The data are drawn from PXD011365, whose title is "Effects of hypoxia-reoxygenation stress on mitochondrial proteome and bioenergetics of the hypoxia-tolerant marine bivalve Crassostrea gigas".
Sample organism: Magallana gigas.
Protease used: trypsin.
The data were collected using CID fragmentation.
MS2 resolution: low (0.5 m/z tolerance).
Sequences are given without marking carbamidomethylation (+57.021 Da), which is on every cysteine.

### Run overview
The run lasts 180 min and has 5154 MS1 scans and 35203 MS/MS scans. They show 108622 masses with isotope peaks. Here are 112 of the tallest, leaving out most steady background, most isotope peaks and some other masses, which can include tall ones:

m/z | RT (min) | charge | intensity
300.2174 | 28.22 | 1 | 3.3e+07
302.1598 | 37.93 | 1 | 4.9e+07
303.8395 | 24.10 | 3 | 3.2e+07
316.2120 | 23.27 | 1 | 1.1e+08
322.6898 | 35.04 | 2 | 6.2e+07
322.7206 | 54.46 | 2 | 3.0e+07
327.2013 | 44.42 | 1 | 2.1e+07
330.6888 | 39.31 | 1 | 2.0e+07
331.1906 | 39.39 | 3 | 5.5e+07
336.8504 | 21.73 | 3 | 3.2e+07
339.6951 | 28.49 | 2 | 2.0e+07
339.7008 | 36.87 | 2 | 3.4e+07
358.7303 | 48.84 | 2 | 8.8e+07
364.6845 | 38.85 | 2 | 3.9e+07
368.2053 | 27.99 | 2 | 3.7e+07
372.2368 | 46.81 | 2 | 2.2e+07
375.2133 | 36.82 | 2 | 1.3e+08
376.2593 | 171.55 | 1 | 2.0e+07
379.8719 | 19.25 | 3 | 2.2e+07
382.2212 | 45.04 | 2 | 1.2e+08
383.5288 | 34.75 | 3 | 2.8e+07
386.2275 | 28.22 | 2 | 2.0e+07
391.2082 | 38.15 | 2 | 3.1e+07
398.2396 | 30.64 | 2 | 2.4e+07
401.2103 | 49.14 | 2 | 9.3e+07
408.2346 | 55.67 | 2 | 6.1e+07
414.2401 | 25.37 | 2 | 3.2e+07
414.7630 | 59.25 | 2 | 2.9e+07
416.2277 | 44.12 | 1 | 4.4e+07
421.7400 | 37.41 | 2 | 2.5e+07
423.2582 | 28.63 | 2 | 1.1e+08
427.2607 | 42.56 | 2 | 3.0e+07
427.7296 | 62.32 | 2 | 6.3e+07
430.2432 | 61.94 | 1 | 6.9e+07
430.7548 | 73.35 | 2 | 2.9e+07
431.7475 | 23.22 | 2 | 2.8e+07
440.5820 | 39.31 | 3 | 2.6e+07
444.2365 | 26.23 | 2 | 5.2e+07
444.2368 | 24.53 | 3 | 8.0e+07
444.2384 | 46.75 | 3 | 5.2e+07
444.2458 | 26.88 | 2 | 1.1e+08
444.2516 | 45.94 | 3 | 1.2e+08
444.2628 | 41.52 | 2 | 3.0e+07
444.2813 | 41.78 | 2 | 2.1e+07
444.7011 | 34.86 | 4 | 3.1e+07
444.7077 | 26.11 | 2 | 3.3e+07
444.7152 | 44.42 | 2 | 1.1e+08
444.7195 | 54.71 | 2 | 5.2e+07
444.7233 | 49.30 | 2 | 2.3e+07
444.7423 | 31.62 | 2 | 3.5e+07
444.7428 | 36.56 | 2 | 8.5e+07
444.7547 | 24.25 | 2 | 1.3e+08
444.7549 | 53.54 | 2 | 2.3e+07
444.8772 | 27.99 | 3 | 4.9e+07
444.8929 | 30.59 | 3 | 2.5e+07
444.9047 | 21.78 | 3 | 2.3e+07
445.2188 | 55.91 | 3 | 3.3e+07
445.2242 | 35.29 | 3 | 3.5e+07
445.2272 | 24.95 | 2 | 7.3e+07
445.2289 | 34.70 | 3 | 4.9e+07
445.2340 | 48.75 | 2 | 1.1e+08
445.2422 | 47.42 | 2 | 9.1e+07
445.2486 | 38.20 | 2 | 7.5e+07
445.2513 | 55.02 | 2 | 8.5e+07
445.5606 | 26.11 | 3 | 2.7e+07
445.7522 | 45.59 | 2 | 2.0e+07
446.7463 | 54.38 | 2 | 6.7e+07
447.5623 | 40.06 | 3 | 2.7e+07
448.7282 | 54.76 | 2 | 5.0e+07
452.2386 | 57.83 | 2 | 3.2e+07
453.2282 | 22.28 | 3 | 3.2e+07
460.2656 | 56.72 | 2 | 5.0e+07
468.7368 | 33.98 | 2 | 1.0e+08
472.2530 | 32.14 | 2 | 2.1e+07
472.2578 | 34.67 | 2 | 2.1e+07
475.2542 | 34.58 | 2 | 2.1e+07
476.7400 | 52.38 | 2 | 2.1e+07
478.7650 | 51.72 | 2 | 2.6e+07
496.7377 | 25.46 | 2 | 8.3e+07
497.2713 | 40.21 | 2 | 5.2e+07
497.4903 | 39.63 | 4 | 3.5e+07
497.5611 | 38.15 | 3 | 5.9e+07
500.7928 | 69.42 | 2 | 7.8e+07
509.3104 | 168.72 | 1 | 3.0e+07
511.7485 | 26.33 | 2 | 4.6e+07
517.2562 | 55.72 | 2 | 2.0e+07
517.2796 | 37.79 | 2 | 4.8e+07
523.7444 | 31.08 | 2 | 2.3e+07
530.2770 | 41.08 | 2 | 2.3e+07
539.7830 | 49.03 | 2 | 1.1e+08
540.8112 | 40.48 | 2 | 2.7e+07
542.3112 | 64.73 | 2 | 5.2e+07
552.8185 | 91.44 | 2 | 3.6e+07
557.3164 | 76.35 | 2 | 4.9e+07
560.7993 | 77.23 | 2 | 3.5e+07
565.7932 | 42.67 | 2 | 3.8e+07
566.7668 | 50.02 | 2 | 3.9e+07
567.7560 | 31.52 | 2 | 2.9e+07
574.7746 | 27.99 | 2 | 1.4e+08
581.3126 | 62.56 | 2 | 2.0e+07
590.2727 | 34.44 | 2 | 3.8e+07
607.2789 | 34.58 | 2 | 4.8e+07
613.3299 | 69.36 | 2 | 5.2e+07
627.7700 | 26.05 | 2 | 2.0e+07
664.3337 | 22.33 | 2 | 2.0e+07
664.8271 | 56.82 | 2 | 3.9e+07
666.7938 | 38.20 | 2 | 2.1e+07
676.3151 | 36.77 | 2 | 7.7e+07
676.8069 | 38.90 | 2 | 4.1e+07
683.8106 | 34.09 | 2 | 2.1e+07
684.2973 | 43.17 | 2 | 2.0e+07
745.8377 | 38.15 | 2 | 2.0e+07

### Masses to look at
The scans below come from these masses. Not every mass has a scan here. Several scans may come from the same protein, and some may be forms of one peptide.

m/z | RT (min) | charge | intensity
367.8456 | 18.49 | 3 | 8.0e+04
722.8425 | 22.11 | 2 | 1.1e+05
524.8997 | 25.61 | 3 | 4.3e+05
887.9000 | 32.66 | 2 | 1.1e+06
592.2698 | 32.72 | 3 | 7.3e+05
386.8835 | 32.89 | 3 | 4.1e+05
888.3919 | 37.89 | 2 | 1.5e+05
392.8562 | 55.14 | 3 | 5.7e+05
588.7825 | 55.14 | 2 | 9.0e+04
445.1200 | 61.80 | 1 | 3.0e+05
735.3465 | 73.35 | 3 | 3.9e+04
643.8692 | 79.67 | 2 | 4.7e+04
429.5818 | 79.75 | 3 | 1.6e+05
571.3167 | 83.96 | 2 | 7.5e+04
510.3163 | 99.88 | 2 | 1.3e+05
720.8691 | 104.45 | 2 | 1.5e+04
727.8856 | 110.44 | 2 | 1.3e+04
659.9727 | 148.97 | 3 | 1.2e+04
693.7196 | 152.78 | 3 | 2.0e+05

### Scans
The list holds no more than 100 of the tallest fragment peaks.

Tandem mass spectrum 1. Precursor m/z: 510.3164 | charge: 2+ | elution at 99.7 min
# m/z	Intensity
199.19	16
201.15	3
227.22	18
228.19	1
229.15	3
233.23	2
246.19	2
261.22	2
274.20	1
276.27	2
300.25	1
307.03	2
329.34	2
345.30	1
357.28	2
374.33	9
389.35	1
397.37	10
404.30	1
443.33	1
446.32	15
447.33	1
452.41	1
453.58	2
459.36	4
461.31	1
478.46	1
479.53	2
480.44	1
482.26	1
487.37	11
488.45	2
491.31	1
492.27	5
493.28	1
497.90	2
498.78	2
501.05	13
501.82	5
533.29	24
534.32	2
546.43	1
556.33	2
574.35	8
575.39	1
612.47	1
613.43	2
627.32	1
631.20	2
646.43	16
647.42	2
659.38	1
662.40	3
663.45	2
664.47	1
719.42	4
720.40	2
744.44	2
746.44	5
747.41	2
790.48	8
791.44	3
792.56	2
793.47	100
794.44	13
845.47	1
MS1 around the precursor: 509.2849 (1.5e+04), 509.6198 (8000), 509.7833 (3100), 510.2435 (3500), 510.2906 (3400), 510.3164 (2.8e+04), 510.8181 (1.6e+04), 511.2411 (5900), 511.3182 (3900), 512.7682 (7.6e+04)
Fragment annotation:
a(2) 199.19
b(2) 227.22
b(3) 374.33
y(7)^2 397.37
y(4) 446.32
y(4) 13C 447.33
a(4) 459.36
b(4) 487.37
b(4) 13C 488.45
y(5) 533.29
y(5) 13C 534.32
b(5)-H2O 556.33
b(5) 574.35
b(5) 13C 575.39
y(6) 646.43
y(6) 13C 647.42
b(7) 744.44
y(7) 793.47
y(7) 13C 794.44
Proposed sequence: LIFISGITR, probability 0.99

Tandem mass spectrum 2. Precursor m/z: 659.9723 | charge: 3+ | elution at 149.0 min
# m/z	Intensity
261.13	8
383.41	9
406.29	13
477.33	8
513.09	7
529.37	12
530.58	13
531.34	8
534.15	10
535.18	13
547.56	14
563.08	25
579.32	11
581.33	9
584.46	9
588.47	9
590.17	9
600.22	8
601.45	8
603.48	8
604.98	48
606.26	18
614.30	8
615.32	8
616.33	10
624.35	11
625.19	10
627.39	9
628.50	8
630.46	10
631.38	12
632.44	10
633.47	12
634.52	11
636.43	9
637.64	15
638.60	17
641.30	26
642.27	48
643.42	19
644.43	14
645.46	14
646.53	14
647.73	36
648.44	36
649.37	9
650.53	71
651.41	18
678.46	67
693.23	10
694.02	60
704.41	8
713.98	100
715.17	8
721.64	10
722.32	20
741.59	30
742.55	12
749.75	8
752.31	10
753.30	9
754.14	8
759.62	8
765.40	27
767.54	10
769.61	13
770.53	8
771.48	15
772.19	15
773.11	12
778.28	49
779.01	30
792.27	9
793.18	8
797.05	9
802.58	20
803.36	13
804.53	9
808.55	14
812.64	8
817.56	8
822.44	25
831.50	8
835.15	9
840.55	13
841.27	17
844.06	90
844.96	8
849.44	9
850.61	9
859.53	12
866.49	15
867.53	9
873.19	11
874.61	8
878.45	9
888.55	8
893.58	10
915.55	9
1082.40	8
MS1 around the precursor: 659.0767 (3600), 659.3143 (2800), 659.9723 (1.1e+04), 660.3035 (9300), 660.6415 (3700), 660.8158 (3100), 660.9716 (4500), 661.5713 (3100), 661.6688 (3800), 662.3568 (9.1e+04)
Fragment annotation:
y(4) 579.32
y(10)^2 604.98
b(5)-NH3 606.26
y(5) 650.53
y(5) 13C 651.41
y(11)^2 678.46
y(12)^2 713.98
b(6)-H2O 752.31
y(6) 765.40
y(13)^2 778.28
y(14)^2 844.06
y(7) 878.45
Proposed sequence: QYMEAFNSELDAFKER, probability 0.99

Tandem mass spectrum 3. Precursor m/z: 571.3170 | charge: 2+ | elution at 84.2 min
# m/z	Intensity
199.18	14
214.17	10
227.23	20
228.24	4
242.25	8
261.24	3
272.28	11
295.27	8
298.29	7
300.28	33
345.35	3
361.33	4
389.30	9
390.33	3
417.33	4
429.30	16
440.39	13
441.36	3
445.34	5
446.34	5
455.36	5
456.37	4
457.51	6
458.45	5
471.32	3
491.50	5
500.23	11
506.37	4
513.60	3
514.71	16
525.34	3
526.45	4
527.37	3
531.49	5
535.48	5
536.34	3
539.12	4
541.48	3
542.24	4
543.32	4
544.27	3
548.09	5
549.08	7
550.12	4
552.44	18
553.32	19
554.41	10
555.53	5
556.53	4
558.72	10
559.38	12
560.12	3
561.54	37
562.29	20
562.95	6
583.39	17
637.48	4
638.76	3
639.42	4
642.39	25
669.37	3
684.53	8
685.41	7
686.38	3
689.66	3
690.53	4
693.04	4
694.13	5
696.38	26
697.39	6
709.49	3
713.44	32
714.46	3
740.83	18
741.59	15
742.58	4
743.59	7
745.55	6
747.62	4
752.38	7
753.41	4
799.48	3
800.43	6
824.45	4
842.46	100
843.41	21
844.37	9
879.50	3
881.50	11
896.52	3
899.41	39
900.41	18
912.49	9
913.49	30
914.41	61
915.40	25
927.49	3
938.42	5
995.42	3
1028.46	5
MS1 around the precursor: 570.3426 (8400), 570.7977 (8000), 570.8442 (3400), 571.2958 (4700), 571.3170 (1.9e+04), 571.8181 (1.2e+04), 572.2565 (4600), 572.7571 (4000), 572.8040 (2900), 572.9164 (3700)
Fragment annotation:
a(2) 272.28
b(2) 300.28
b(3) 429.30
b(4) 500.23
y(9)^2 514.71
y(6) 642.39
y(7)-NH3 696.38
y(7)-NH3 13C 697.39
y(7) 713.44
y(7) 13C 714.46
y(8)-H2O 824.45
y(8) 842.46
y(8) 13C 843.41
b(8) 938.42
y(9) 1028.46
Proposed sequence: IWEAPEVIGK, probability 0.95

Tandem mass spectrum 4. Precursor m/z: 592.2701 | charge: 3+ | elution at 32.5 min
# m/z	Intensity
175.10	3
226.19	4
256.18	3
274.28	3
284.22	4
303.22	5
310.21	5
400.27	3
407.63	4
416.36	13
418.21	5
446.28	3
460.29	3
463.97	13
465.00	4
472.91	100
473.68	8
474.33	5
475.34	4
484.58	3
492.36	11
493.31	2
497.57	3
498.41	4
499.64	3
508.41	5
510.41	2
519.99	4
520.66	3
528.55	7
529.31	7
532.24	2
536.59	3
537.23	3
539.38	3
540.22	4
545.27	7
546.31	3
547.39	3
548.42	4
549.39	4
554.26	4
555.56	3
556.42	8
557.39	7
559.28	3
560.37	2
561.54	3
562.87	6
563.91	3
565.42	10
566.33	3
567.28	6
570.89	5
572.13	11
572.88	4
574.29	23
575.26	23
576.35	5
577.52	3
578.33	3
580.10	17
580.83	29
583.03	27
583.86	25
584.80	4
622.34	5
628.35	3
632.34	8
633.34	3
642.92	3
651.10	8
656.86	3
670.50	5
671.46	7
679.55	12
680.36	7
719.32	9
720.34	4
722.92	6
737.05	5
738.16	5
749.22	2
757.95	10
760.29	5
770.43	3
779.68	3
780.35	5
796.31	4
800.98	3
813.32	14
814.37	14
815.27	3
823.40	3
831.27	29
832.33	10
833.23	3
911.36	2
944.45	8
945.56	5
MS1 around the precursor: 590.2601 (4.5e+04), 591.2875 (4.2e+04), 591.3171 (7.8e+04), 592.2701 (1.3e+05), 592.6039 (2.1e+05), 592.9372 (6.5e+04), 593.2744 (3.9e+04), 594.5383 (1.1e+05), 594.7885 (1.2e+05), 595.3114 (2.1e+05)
Fragment annotation:
y(1) 175.10
b(11)^2 or y(3) 416.36
b(4) 418.21
y(8)^2 472.91
b(6) 532.24
y(4) 545.27
y(4) 13C 546.31
y(11)-H2O^2 556.42
y(11)^2 565.42
b(7)-NH3 or b(14)^2 572.13
y(5) 632.34
y(5) 13C 633.34
y(14)^2 651.10
y(15)^2 679.55
y(6) 719.32
y(6) 13C 720.34
b(10) 760.29
b(11)-H2O 813.32
b(11) 831.27
b(11) 13C 832.33
y(8) 944.45
y(8) 13C 945.56
Proposed sequence: DTNSGGGGGGAPQSSELQR, probability 0.99

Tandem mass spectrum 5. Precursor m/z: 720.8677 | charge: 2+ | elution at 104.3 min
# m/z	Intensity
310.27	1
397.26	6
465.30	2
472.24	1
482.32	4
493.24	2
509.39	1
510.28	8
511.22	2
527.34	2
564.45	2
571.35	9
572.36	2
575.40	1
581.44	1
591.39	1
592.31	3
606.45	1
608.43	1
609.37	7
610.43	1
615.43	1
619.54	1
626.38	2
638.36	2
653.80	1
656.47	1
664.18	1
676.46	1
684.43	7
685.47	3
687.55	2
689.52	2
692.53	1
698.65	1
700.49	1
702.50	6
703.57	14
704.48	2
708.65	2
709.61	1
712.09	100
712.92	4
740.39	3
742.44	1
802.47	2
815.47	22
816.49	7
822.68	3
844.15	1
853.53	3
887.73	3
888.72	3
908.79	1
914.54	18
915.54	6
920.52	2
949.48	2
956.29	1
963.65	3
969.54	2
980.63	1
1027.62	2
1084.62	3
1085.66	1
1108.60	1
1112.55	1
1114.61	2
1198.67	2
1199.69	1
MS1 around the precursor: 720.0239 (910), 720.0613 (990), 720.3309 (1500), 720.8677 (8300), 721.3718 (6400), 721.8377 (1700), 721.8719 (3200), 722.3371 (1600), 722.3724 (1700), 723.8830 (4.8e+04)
Fragment annotation:
b(4)-NH3 397.26
b(5)-NH3 510.28
b(5)-NH3 13C 511.22
b(5) 527.34
y(4) 571.35
y(4) 13C 572.36
b(6)-NH3 609.37
b(6)-NH3 13C 610.43
y(5) 684.43
y(5) 13C 685.47
precursor-H2O^2 712.09
b(7)-NH3 740.39
y(6) 815.47
y(6) 13C 816.49
b(8)-NH3 853.53
y(7) 914.54
y(7) 13C 915.54
y(9) 1084.62
y(9) 13C 1085.66
b(10)-NH3 1114.61
y(10) 1198.67
y(10) 13C 1199.69
Proposed sequence: QNNGLVMINFYK, probability 0.99

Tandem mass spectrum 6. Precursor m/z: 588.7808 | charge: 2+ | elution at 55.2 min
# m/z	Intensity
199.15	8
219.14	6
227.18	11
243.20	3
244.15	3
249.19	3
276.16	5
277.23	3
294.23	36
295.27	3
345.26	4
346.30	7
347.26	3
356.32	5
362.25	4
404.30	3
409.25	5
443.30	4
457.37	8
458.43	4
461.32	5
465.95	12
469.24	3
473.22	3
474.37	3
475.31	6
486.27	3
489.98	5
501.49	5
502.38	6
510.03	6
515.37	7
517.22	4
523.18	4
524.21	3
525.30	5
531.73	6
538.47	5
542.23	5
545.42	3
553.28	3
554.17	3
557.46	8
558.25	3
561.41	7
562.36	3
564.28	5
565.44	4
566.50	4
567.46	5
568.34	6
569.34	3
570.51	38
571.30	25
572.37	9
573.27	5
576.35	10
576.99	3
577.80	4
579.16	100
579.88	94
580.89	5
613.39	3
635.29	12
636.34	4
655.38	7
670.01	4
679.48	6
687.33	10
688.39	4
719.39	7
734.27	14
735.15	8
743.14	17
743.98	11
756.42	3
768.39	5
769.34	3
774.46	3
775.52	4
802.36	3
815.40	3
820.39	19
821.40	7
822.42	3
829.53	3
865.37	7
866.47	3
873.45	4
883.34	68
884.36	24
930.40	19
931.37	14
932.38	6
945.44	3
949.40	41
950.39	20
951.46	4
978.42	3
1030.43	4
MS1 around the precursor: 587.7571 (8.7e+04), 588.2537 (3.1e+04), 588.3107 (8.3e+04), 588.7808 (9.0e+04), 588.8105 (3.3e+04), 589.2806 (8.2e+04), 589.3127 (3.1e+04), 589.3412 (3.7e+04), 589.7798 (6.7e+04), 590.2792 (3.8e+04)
Fragment annotation:
a(2) 219.14
y(2) 294.23
b(3) 362.25
y(3) 409.25
y(7)^2 465.95
b(4)-NH3 473.22
precursor-H2O^2 579.88
b(5)-H2O 635.29
y(5) 687.33
y(5) 13C 688.39
b(6) 768.39
b(6) 13C 769.34
y(6) 815.40
b(7)-H2O 865.37
b(7) 883.34
b(7) 13C 884.36
y(7) 930.40
y(7) 13C 931.37
b(8) 1030.43
Proposed sequence: FVDKYDDFK, probability 0.99

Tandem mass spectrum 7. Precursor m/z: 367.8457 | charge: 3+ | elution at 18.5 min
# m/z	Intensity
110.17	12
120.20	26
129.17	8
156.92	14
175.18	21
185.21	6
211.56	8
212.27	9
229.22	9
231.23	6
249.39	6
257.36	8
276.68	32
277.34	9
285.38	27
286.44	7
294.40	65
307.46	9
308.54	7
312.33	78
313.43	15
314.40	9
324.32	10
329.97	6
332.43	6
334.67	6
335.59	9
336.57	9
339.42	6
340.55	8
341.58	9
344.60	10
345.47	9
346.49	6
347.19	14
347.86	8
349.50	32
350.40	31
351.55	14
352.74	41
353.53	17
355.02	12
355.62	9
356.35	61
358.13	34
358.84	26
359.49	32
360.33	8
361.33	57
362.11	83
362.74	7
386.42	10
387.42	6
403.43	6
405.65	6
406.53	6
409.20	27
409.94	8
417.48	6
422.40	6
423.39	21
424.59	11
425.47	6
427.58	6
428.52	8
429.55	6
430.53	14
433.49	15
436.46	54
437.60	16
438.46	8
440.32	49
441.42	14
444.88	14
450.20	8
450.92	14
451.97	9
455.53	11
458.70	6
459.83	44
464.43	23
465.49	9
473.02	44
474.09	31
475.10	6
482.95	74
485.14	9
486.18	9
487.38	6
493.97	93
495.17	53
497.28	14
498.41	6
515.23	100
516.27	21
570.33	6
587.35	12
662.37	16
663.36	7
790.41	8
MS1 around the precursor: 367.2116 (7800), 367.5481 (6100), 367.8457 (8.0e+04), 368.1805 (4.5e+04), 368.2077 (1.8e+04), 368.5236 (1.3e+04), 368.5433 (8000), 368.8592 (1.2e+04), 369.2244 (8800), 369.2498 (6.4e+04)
Fragment annotation:
immonium H 110.17
immonium F 120.20
y(1) 175.18
y(4)^2 294.40
y(2) 312.33
y(5)^2 358.84
precursor-H2O^3 362.11
b(3) 386.42
y(6)^2 409.20
y(3)-H2O 422.40
y(3) 440.32
y(3) 13C 441.42
b(7)^2 464.43
y(7)^2 482.95
b(4) 515.23
b(4) 13C 516.27
y(4) 587.35
b(5) 662.37
b(5) 13C 663.36
b(6) 790.41
Proposed sequence: HFTEFQHR, probability 0.99

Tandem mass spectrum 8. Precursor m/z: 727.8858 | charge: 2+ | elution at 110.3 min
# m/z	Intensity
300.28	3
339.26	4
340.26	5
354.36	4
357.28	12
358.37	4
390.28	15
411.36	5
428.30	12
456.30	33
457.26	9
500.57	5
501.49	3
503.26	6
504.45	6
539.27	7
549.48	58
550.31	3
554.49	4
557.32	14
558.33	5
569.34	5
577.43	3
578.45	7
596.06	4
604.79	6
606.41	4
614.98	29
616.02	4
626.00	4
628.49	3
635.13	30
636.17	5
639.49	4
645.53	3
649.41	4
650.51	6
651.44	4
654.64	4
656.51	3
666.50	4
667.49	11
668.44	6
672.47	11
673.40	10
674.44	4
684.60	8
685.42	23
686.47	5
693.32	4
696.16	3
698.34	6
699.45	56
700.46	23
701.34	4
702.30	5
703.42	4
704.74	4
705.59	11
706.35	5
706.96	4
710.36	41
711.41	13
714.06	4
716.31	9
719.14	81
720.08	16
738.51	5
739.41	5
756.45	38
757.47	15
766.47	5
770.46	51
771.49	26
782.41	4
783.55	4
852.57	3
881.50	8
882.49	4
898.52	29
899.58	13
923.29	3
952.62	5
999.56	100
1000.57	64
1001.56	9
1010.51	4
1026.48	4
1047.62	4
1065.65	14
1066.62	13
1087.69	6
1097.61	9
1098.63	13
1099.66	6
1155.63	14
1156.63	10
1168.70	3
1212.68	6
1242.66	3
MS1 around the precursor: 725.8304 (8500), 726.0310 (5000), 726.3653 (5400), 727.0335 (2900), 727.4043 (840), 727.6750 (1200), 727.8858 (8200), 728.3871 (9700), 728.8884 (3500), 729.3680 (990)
Fragment annotation:
b(3) 300.28
b(4)-H2O 339.26
b(4) 357.28
b(4) 13C 358.37
y(3) 390.28
a(5) 428.30
b(5) 456.30
b(5) 13C 457.26
y(4) 503.26
b(6)-H2O 539.27
b(6) 557.32
b(6) 13C 558.33
y(12)^2 635.13
b(7) 685.42
b(7) 13C 686.47
y(6) 699.45
y(6) 13C 700.46
precursor-H2O^2 719.14
b(8)-H2O 738.51
b(8) 756.45
b(8) 13C 757.47
y(7) 770.46
y(7) 13C 771.49
y(8)-NH3 881.50
y(8)-NH3 13C 882.49
y(8) 898.52
y(8) 13C 899.58
b(10) 952.62
y(9) 999.56
y(9) 13C 1000.57
b(11)-H2O 1047.62
b(11) 1065.65
y(10) 1098.63
y(10) 13C 1099.66
y(11) 1155.63
y(11) 13C 1156.63
b(12) 1212.68
Proposed sequence: DALGVTQAPVIFSH, probability 0.99

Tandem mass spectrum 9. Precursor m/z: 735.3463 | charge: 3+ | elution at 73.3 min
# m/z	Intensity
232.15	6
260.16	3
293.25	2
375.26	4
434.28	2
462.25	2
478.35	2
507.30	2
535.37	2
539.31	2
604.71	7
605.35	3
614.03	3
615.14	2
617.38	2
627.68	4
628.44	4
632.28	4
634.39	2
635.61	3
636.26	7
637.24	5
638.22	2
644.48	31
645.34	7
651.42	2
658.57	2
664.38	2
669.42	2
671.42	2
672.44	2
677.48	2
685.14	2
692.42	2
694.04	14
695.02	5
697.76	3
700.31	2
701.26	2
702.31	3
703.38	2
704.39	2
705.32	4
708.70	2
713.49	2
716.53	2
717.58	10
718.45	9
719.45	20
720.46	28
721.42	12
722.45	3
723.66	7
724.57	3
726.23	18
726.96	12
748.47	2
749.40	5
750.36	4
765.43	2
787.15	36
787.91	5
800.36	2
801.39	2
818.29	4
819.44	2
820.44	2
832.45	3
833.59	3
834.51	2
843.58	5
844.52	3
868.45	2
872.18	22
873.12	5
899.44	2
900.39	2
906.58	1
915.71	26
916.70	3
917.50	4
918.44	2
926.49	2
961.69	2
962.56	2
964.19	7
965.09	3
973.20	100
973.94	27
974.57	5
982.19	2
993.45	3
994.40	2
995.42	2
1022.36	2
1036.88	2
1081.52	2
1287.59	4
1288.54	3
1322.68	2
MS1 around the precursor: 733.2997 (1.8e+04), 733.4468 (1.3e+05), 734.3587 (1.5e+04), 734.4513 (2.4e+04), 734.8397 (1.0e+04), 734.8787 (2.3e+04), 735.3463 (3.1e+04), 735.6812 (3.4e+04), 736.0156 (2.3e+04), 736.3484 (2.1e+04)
Fragment annotation:
a(2) 232.15
b(2) 260.16
b(3) 375.26
b(4) 462.25
b(6) 632.28
y(12)^2 644.48
y(13)^2 694.04
y(14)^2 787.15
b(7) 818.29
b(7) 13C 819.44
y(15)^2 843.58
y(16)^2 872.18
b(8)-H2O 899.44
y(17)^2 915.71
b(8) 917.50
b(8) 13C 918.44
y(18)^2 973.20
y(12) 1287.59
y(12) 13C 1288.54
Proposed sequence: CVDSGLWVPEANKGQETEGK, probability 0.99

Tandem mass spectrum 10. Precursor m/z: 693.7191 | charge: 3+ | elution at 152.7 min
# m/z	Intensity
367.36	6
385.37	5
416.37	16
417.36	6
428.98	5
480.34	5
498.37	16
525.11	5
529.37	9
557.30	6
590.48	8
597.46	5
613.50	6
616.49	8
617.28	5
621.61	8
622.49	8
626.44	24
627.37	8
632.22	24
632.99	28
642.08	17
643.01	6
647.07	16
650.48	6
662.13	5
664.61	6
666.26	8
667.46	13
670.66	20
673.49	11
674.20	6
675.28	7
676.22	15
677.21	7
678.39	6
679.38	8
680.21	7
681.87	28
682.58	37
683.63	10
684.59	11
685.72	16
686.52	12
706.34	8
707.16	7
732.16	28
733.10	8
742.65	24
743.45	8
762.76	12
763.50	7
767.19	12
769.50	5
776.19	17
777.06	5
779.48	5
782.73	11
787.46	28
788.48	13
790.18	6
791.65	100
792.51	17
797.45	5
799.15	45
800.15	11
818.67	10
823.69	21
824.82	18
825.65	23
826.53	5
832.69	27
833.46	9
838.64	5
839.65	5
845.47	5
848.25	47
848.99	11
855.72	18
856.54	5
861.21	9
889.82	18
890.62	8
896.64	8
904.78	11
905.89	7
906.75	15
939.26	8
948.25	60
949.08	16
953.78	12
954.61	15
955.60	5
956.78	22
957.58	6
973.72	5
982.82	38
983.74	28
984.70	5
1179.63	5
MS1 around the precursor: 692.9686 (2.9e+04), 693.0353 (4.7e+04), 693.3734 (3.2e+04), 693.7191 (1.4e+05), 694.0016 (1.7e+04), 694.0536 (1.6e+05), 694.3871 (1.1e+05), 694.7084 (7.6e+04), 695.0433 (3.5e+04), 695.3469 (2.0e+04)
Fragment annotation:
b(4) 385.37
y(4) 416.37
y(4) 13C 417.36
b(5)-H2O 480.34
b(5) 498.37
y(5) 529.37
b(12)^2 590.48
y(12)^2 613.50
y(6) 616.49
y(13)^2 642.08
b(13)^2 647.07
y(14)^2 706.34
y(15)^2 762.76
b(16)^2 776.19
b(8)-H2O 779.48
y(8) 787.46
y(8) 13C 788.48
y(16)^2 791.65
b(8) 797.45
b(17)^2 832.69
y(17)^2 848.25
b(18)^2 861.21
b(19)^2 896.64
y(18)^2 904.78
y(19)^2 948.25
b(12) 1179.63
Proposed sequence: IASLIGLEGGHMIGNSLGALR, probability 0.99

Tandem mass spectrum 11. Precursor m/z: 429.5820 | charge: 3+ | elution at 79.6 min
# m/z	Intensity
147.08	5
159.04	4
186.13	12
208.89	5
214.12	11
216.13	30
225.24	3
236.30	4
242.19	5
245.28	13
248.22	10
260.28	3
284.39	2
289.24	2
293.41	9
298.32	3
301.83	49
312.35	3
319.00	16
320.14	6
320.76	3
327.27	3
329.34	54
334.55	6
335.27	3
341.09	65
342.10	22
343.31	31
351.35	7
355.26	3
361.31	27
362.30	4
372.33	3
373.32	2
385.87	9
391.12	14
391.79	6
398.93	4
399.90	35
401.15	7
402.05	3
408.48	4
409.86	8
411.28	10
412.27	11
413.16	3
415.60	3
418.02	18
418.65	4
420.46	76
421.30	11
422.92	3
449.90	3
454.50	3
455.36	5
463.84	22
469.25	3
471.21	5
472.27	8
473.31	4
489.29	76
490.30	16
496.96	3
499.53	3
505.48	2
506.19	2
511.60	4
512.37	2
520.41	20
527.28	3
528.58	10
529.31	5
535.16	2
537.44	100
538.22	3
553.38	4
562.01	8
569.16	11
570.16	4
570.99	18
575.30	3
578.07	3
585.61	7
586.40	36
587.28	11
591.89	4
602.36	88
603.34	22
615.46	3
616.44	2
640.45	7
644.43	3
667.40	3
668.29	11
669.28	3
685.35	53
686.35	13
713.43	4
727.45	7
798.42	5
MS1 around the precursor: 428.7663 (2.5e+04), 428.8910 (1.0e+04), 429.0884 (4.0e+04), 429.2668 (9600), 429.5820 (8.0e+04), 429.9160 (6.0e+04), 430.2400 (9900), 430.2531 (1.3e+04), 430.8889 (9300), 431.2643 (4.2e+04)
Fragment annotation:
y(1) 147.08
a(2) 186.13
b(2) 214.12
y(4)^2 245.28
y(2) 248.22
y(5)^2 301.83
b(6)^2 343.31
y(3) 361.31
y(3) 13C 362.30
b(7)^2 399.90
b(8)^2 463.84
y(4)-NH3 472.27
y(4) 489.29
y(4) 13C 490.30
b(9)^2 520.41
y(9)^2 537.44
b(10)^2 570.99
y(5) 602.36
y(5) 13C 603.34
b(6)-NH3 668.29
b(6)-NH3 13C 669.28
b(6) 685.35
b(6) 13C 686.35
b(7) 798.42
Proposed sequence: NVKDEVLQLTK, probability 0.99

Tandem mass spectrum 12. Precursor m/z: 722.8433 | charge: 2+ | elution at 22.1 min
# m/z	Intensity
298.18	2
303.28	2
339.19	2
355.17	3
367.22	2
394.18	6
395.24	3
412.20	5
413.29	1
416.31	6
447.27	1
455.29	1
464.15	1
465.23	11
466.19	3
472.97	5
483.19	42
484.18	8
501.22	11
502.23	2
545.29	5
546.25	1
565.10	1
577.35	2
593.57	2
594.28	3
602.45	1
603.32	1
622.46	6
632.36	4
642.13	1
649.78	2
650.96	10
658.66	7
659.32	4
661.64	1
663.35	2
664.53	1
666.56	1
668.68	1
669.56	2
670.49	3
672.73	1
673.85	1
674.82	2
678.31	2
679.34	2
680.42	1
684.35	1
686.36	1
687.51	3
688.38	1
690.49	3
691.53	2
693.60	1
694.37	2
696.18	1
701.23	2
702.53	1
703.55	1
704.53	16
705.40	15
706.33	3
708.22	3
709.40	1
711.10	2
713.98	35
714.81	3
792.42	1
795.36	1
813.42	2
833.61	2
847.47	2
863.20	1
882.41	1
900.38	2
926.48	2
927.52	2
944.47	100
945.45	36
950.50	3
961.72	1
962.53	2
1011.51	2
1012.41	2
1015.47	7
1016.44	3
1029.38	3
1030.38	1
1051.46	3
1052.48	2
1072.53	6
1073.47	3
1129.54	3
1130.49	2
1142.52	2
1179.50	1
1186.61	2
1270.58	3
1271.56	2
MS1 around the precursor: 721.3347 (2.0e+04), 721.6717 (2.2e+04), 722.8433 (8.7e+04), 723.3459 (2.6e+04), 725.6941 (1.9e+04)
Against scan 4, this peptide measures about 330.12 Da lighter. The peaks in common include that scan's y(4), y(5), y(8), y(14)^2 and y(15)^2. Moved by the same mass: scan 4's b(11) to 501.22 (b(8) here).
Fragment annotation:
y(2) 303.28
b(6)-H2O 355.17
b(7)-H2O 412.20
b(7)-H2O 13C 413.29
y(3) 416.31
b(8)-H2O 483.19
b(8)-H2O 13C 484.18
b(8) 501.22
b(8) 13C 502.23
y(4) 545.29
y(4) 13C 546.25
y(13)^2 622.46
y(5) 632.36
y(14)^2 650.96
y(15)^2 679.34
b(10)-H2O 708.22
b(10)-H2O 13C 709.40
precursor-H2O^2 713.98
b(11) 813.42
b(12) 900.38
y(8)-NH3 927.52
y(8) 944.47
y(8) 13C 945.45
b(13)-H2O 1011.51
y(9) 1015.47
y(9) 13C 1016.44
b(13) 1029.38
b(13) 13C 1030.38
y(10) 1072.53
y(10) 13C 1073.47
y(11) 1129.54
y(11) 13C 1130.49
b(15) 1270.58
b(15) 13C 1271.56
Proposed sequence: SGGGGGGAPQSSELQR, probability 0.99

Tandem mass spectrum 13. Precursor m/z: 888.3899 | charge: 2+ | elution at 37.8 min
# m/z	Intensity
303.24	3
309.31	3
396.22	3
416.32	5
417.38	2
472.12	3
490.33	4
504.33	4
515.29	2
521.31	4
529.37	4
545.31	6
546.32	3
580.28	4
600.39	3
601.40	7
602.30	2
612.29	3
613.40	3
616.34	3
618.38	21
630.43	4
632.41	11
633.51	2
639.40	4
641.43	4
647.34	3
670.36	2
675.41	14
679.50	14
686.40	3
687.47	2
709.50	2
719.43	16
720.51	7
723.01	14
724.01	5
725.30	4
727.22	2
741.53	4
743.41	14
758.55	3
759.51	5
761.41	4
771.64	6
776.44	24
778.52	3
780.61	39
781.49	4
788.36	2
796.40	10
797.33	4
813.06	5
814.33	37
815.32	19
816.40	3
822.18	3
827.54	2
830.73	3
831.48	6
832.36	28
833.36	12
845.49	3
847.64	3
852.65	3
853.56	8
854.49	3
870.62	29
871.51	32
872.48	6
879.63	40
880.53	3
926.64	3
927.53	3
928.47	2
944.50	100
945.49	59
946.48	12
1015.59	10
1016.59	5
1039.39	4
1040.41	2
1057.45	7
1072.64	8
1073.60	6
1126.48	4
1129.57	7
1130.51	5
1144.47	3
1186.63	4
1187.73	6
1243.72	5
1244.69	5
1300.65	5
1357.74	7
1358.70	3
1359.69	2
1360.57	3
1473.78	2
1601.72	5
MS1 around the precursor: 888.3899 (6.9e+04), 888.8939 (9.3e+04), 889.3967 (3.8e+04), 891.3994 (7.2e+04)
Compared with scan 4, this peptide measures about 0.98 Da heavier. Recurring here: that scan's y(4), y(5), y(6), y(8) and y(15)^2.
Fragment annotation:
y(2) 303.24
y(3) 416.32
b(6)-H2O 515.29
y(4) 545.31
y(5) 632.41
y(5) 13C 633.51
b(8) 647.34
y(15)^2 679.50
y(6) 719.43
y(6) 13C 720.51
y(16)^2 723.01
b(10)-H2O 743.41
b(10) 761.41
y(17)^2 780.61
b(11)-H2O 814.33
b(11) 832.36
b(11) 13C 833.36
precursor-H2O^2 879.63
y(8)-NH3 927.53
y(8)-NH3 13C 928.47
y(8) 944.50
y(8) 13C 945.49
y(9) 1015.59
y(9) 13C 1016.59
b(13)-H2O 1039.39
b(13) 1057.45
y(10) 1072.64
y(10) 13C 1073.60
b(14)-H2O 1126.48
y(11) 1129.57
y(11) 13C 1130.51
b(14) 1144.47
y(12) 1186.63
y(13) 1243.72
y(13) 13C 1244.69
y(14) 1300.65
y(15) 1357.74
y(15) 13C 1358.70
b(16) 1360.57
b(17) 1473.78
b(18) 1601.72
Proposed sequence: DTN(deam)SGGGGGGAPQSSELQR, probability 0.98

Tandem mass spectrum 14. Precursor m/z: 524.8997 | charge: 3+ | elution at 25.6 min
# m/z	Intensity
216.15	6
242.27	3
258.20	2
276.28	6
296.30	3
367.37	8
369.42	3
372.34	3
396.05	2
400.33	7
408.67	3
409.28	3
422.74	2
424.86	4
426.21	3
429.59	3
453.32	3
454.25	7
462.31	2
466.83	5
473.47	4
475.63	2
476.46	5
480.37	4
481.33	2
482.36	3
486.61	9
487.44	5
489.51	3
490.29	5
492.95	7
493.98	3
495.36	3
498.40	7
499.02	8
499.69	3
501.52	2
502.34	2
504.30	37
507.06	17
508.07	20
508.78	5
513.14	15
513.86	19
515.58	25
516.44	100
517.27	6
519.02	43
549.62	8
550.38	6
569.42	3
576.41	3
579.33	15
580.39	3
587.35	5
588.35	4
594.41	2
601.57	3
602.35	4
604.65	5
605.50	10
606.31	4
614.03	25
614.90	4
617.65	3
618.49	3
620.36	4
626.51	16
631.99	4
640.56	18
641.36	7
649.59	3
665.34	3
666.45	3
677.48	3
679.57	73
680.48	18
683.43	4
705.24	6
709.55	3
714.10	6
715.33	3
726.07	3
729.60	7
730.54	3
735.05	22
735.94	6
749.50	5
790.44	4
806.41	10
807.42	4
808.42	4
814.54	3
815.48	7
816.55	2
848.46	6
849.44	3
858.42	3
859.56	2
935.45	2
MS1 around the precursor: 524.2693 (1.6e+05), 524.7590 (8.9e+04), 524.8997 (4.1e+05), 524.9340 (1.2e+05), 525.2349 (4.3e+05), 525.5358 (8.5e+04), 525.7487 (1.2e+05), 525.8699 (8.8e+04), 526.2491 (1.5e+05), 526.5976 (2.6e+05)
Fragment annotation:
b(2) 216.15
precursor-H2O^3 519.02
b(9)^2 or y(9)^2 549.62
y(10)^2 614.03
b(11)-H2O^2 640.56
y(11)^2 679.57
y(6) 790.44
Proposed sequence: NTMQNGHWQAEEK, probability 0.98

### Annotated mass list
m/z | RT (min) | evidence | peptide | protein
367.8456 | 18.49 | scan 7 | HFTEFQHR | Galectin (A0A8W8LC26)
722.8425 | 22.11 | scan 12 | SGGGGGGAPQSSELQR | Dipeptidase (A0A8W8M9K6)
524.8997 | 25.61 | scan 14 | NTMQNGHWQAEEK | a variant or close relative of Galectin (A0A8W8LC26)
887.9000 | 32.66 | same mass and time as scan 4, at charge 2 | DTNSGGGGGGAPQSSELQR | Dipeptidase (A0A8W8M9K6)
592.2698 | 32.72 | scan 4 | DTNSGGGGGGAPQSSELQR | Dipeptidase (A0A8W8M9K6)
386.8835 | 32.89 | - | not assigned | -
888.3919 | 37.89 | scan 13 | DTN(deam)SGGGGGGAPQSSELQR | Dipeptidase (A0A8W8M9K6)
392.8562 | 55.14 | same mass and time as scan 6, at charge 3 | FVDKYDDFK | Dipeptidase (A0A8W8M9K6)
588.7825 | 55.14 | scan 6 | FVDKYDDFK | Dipeptidase (A0A8W8M9K6)
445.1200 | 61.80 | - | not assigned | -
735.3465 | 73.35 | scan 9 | CVDSGLWVPEANKGQETEGK | Hsp90 chaperone protein kinase-targeting subunit (A0A8W8JDB6)
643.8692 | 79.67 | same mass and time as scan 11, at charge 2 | NVKDEVLQLTK | Dipeptidase (A0A8W8M9K6)
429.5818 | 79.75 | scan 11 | NVKDEVLQLTK | Dipeptidase (A0A8W8M9K6)
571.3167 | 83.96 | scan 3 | IWEAPEVIGK | Uncharacterized protein (A0A8W8NFL0)
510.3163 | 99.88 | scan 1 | LIFISGITR | Galectin (A0A8W8LC26)
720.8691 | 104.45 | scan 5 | QNNGLVMINFYK | Dipeptidase (A0A8W8M9K6)
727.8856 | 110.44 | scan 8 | DALGVTQAPVIFSH | Dipeptidase (A0A8W8M9K6)
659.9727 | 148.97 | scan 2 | QYMEAFNSELDAFKER | Hsp90 chaperone protein kinase-targeting subunit (A0A8W8JDB6)
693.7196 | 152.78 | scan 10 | IASLIGLEGGHMIGNSLGALR | Dipeptidase (A0A8W8M9K6)

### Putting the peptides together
- Scans 1, 7 and 14: 3 peptides of Galectin (A0A8W8LC26, Magallana gigas) or of its close relatives.
- Scans 2 and 9: 2 peptides of Hsp90 chaperone protein kinase-targeting subunit (A0A8W8JDB6, Magallana gigas). These scans cover residues 246-261 and 335-354 of its 369 residues.
- Scans 4, 5, 6, 8, 10, 11, 12 and 13: 7 peptides of Dipeptidase (A0A8W8M9K6, Magallana gigas). These scans cover residues 64-82, 184-192, 209-229, 296-309 and 321-343 of its 460 residues.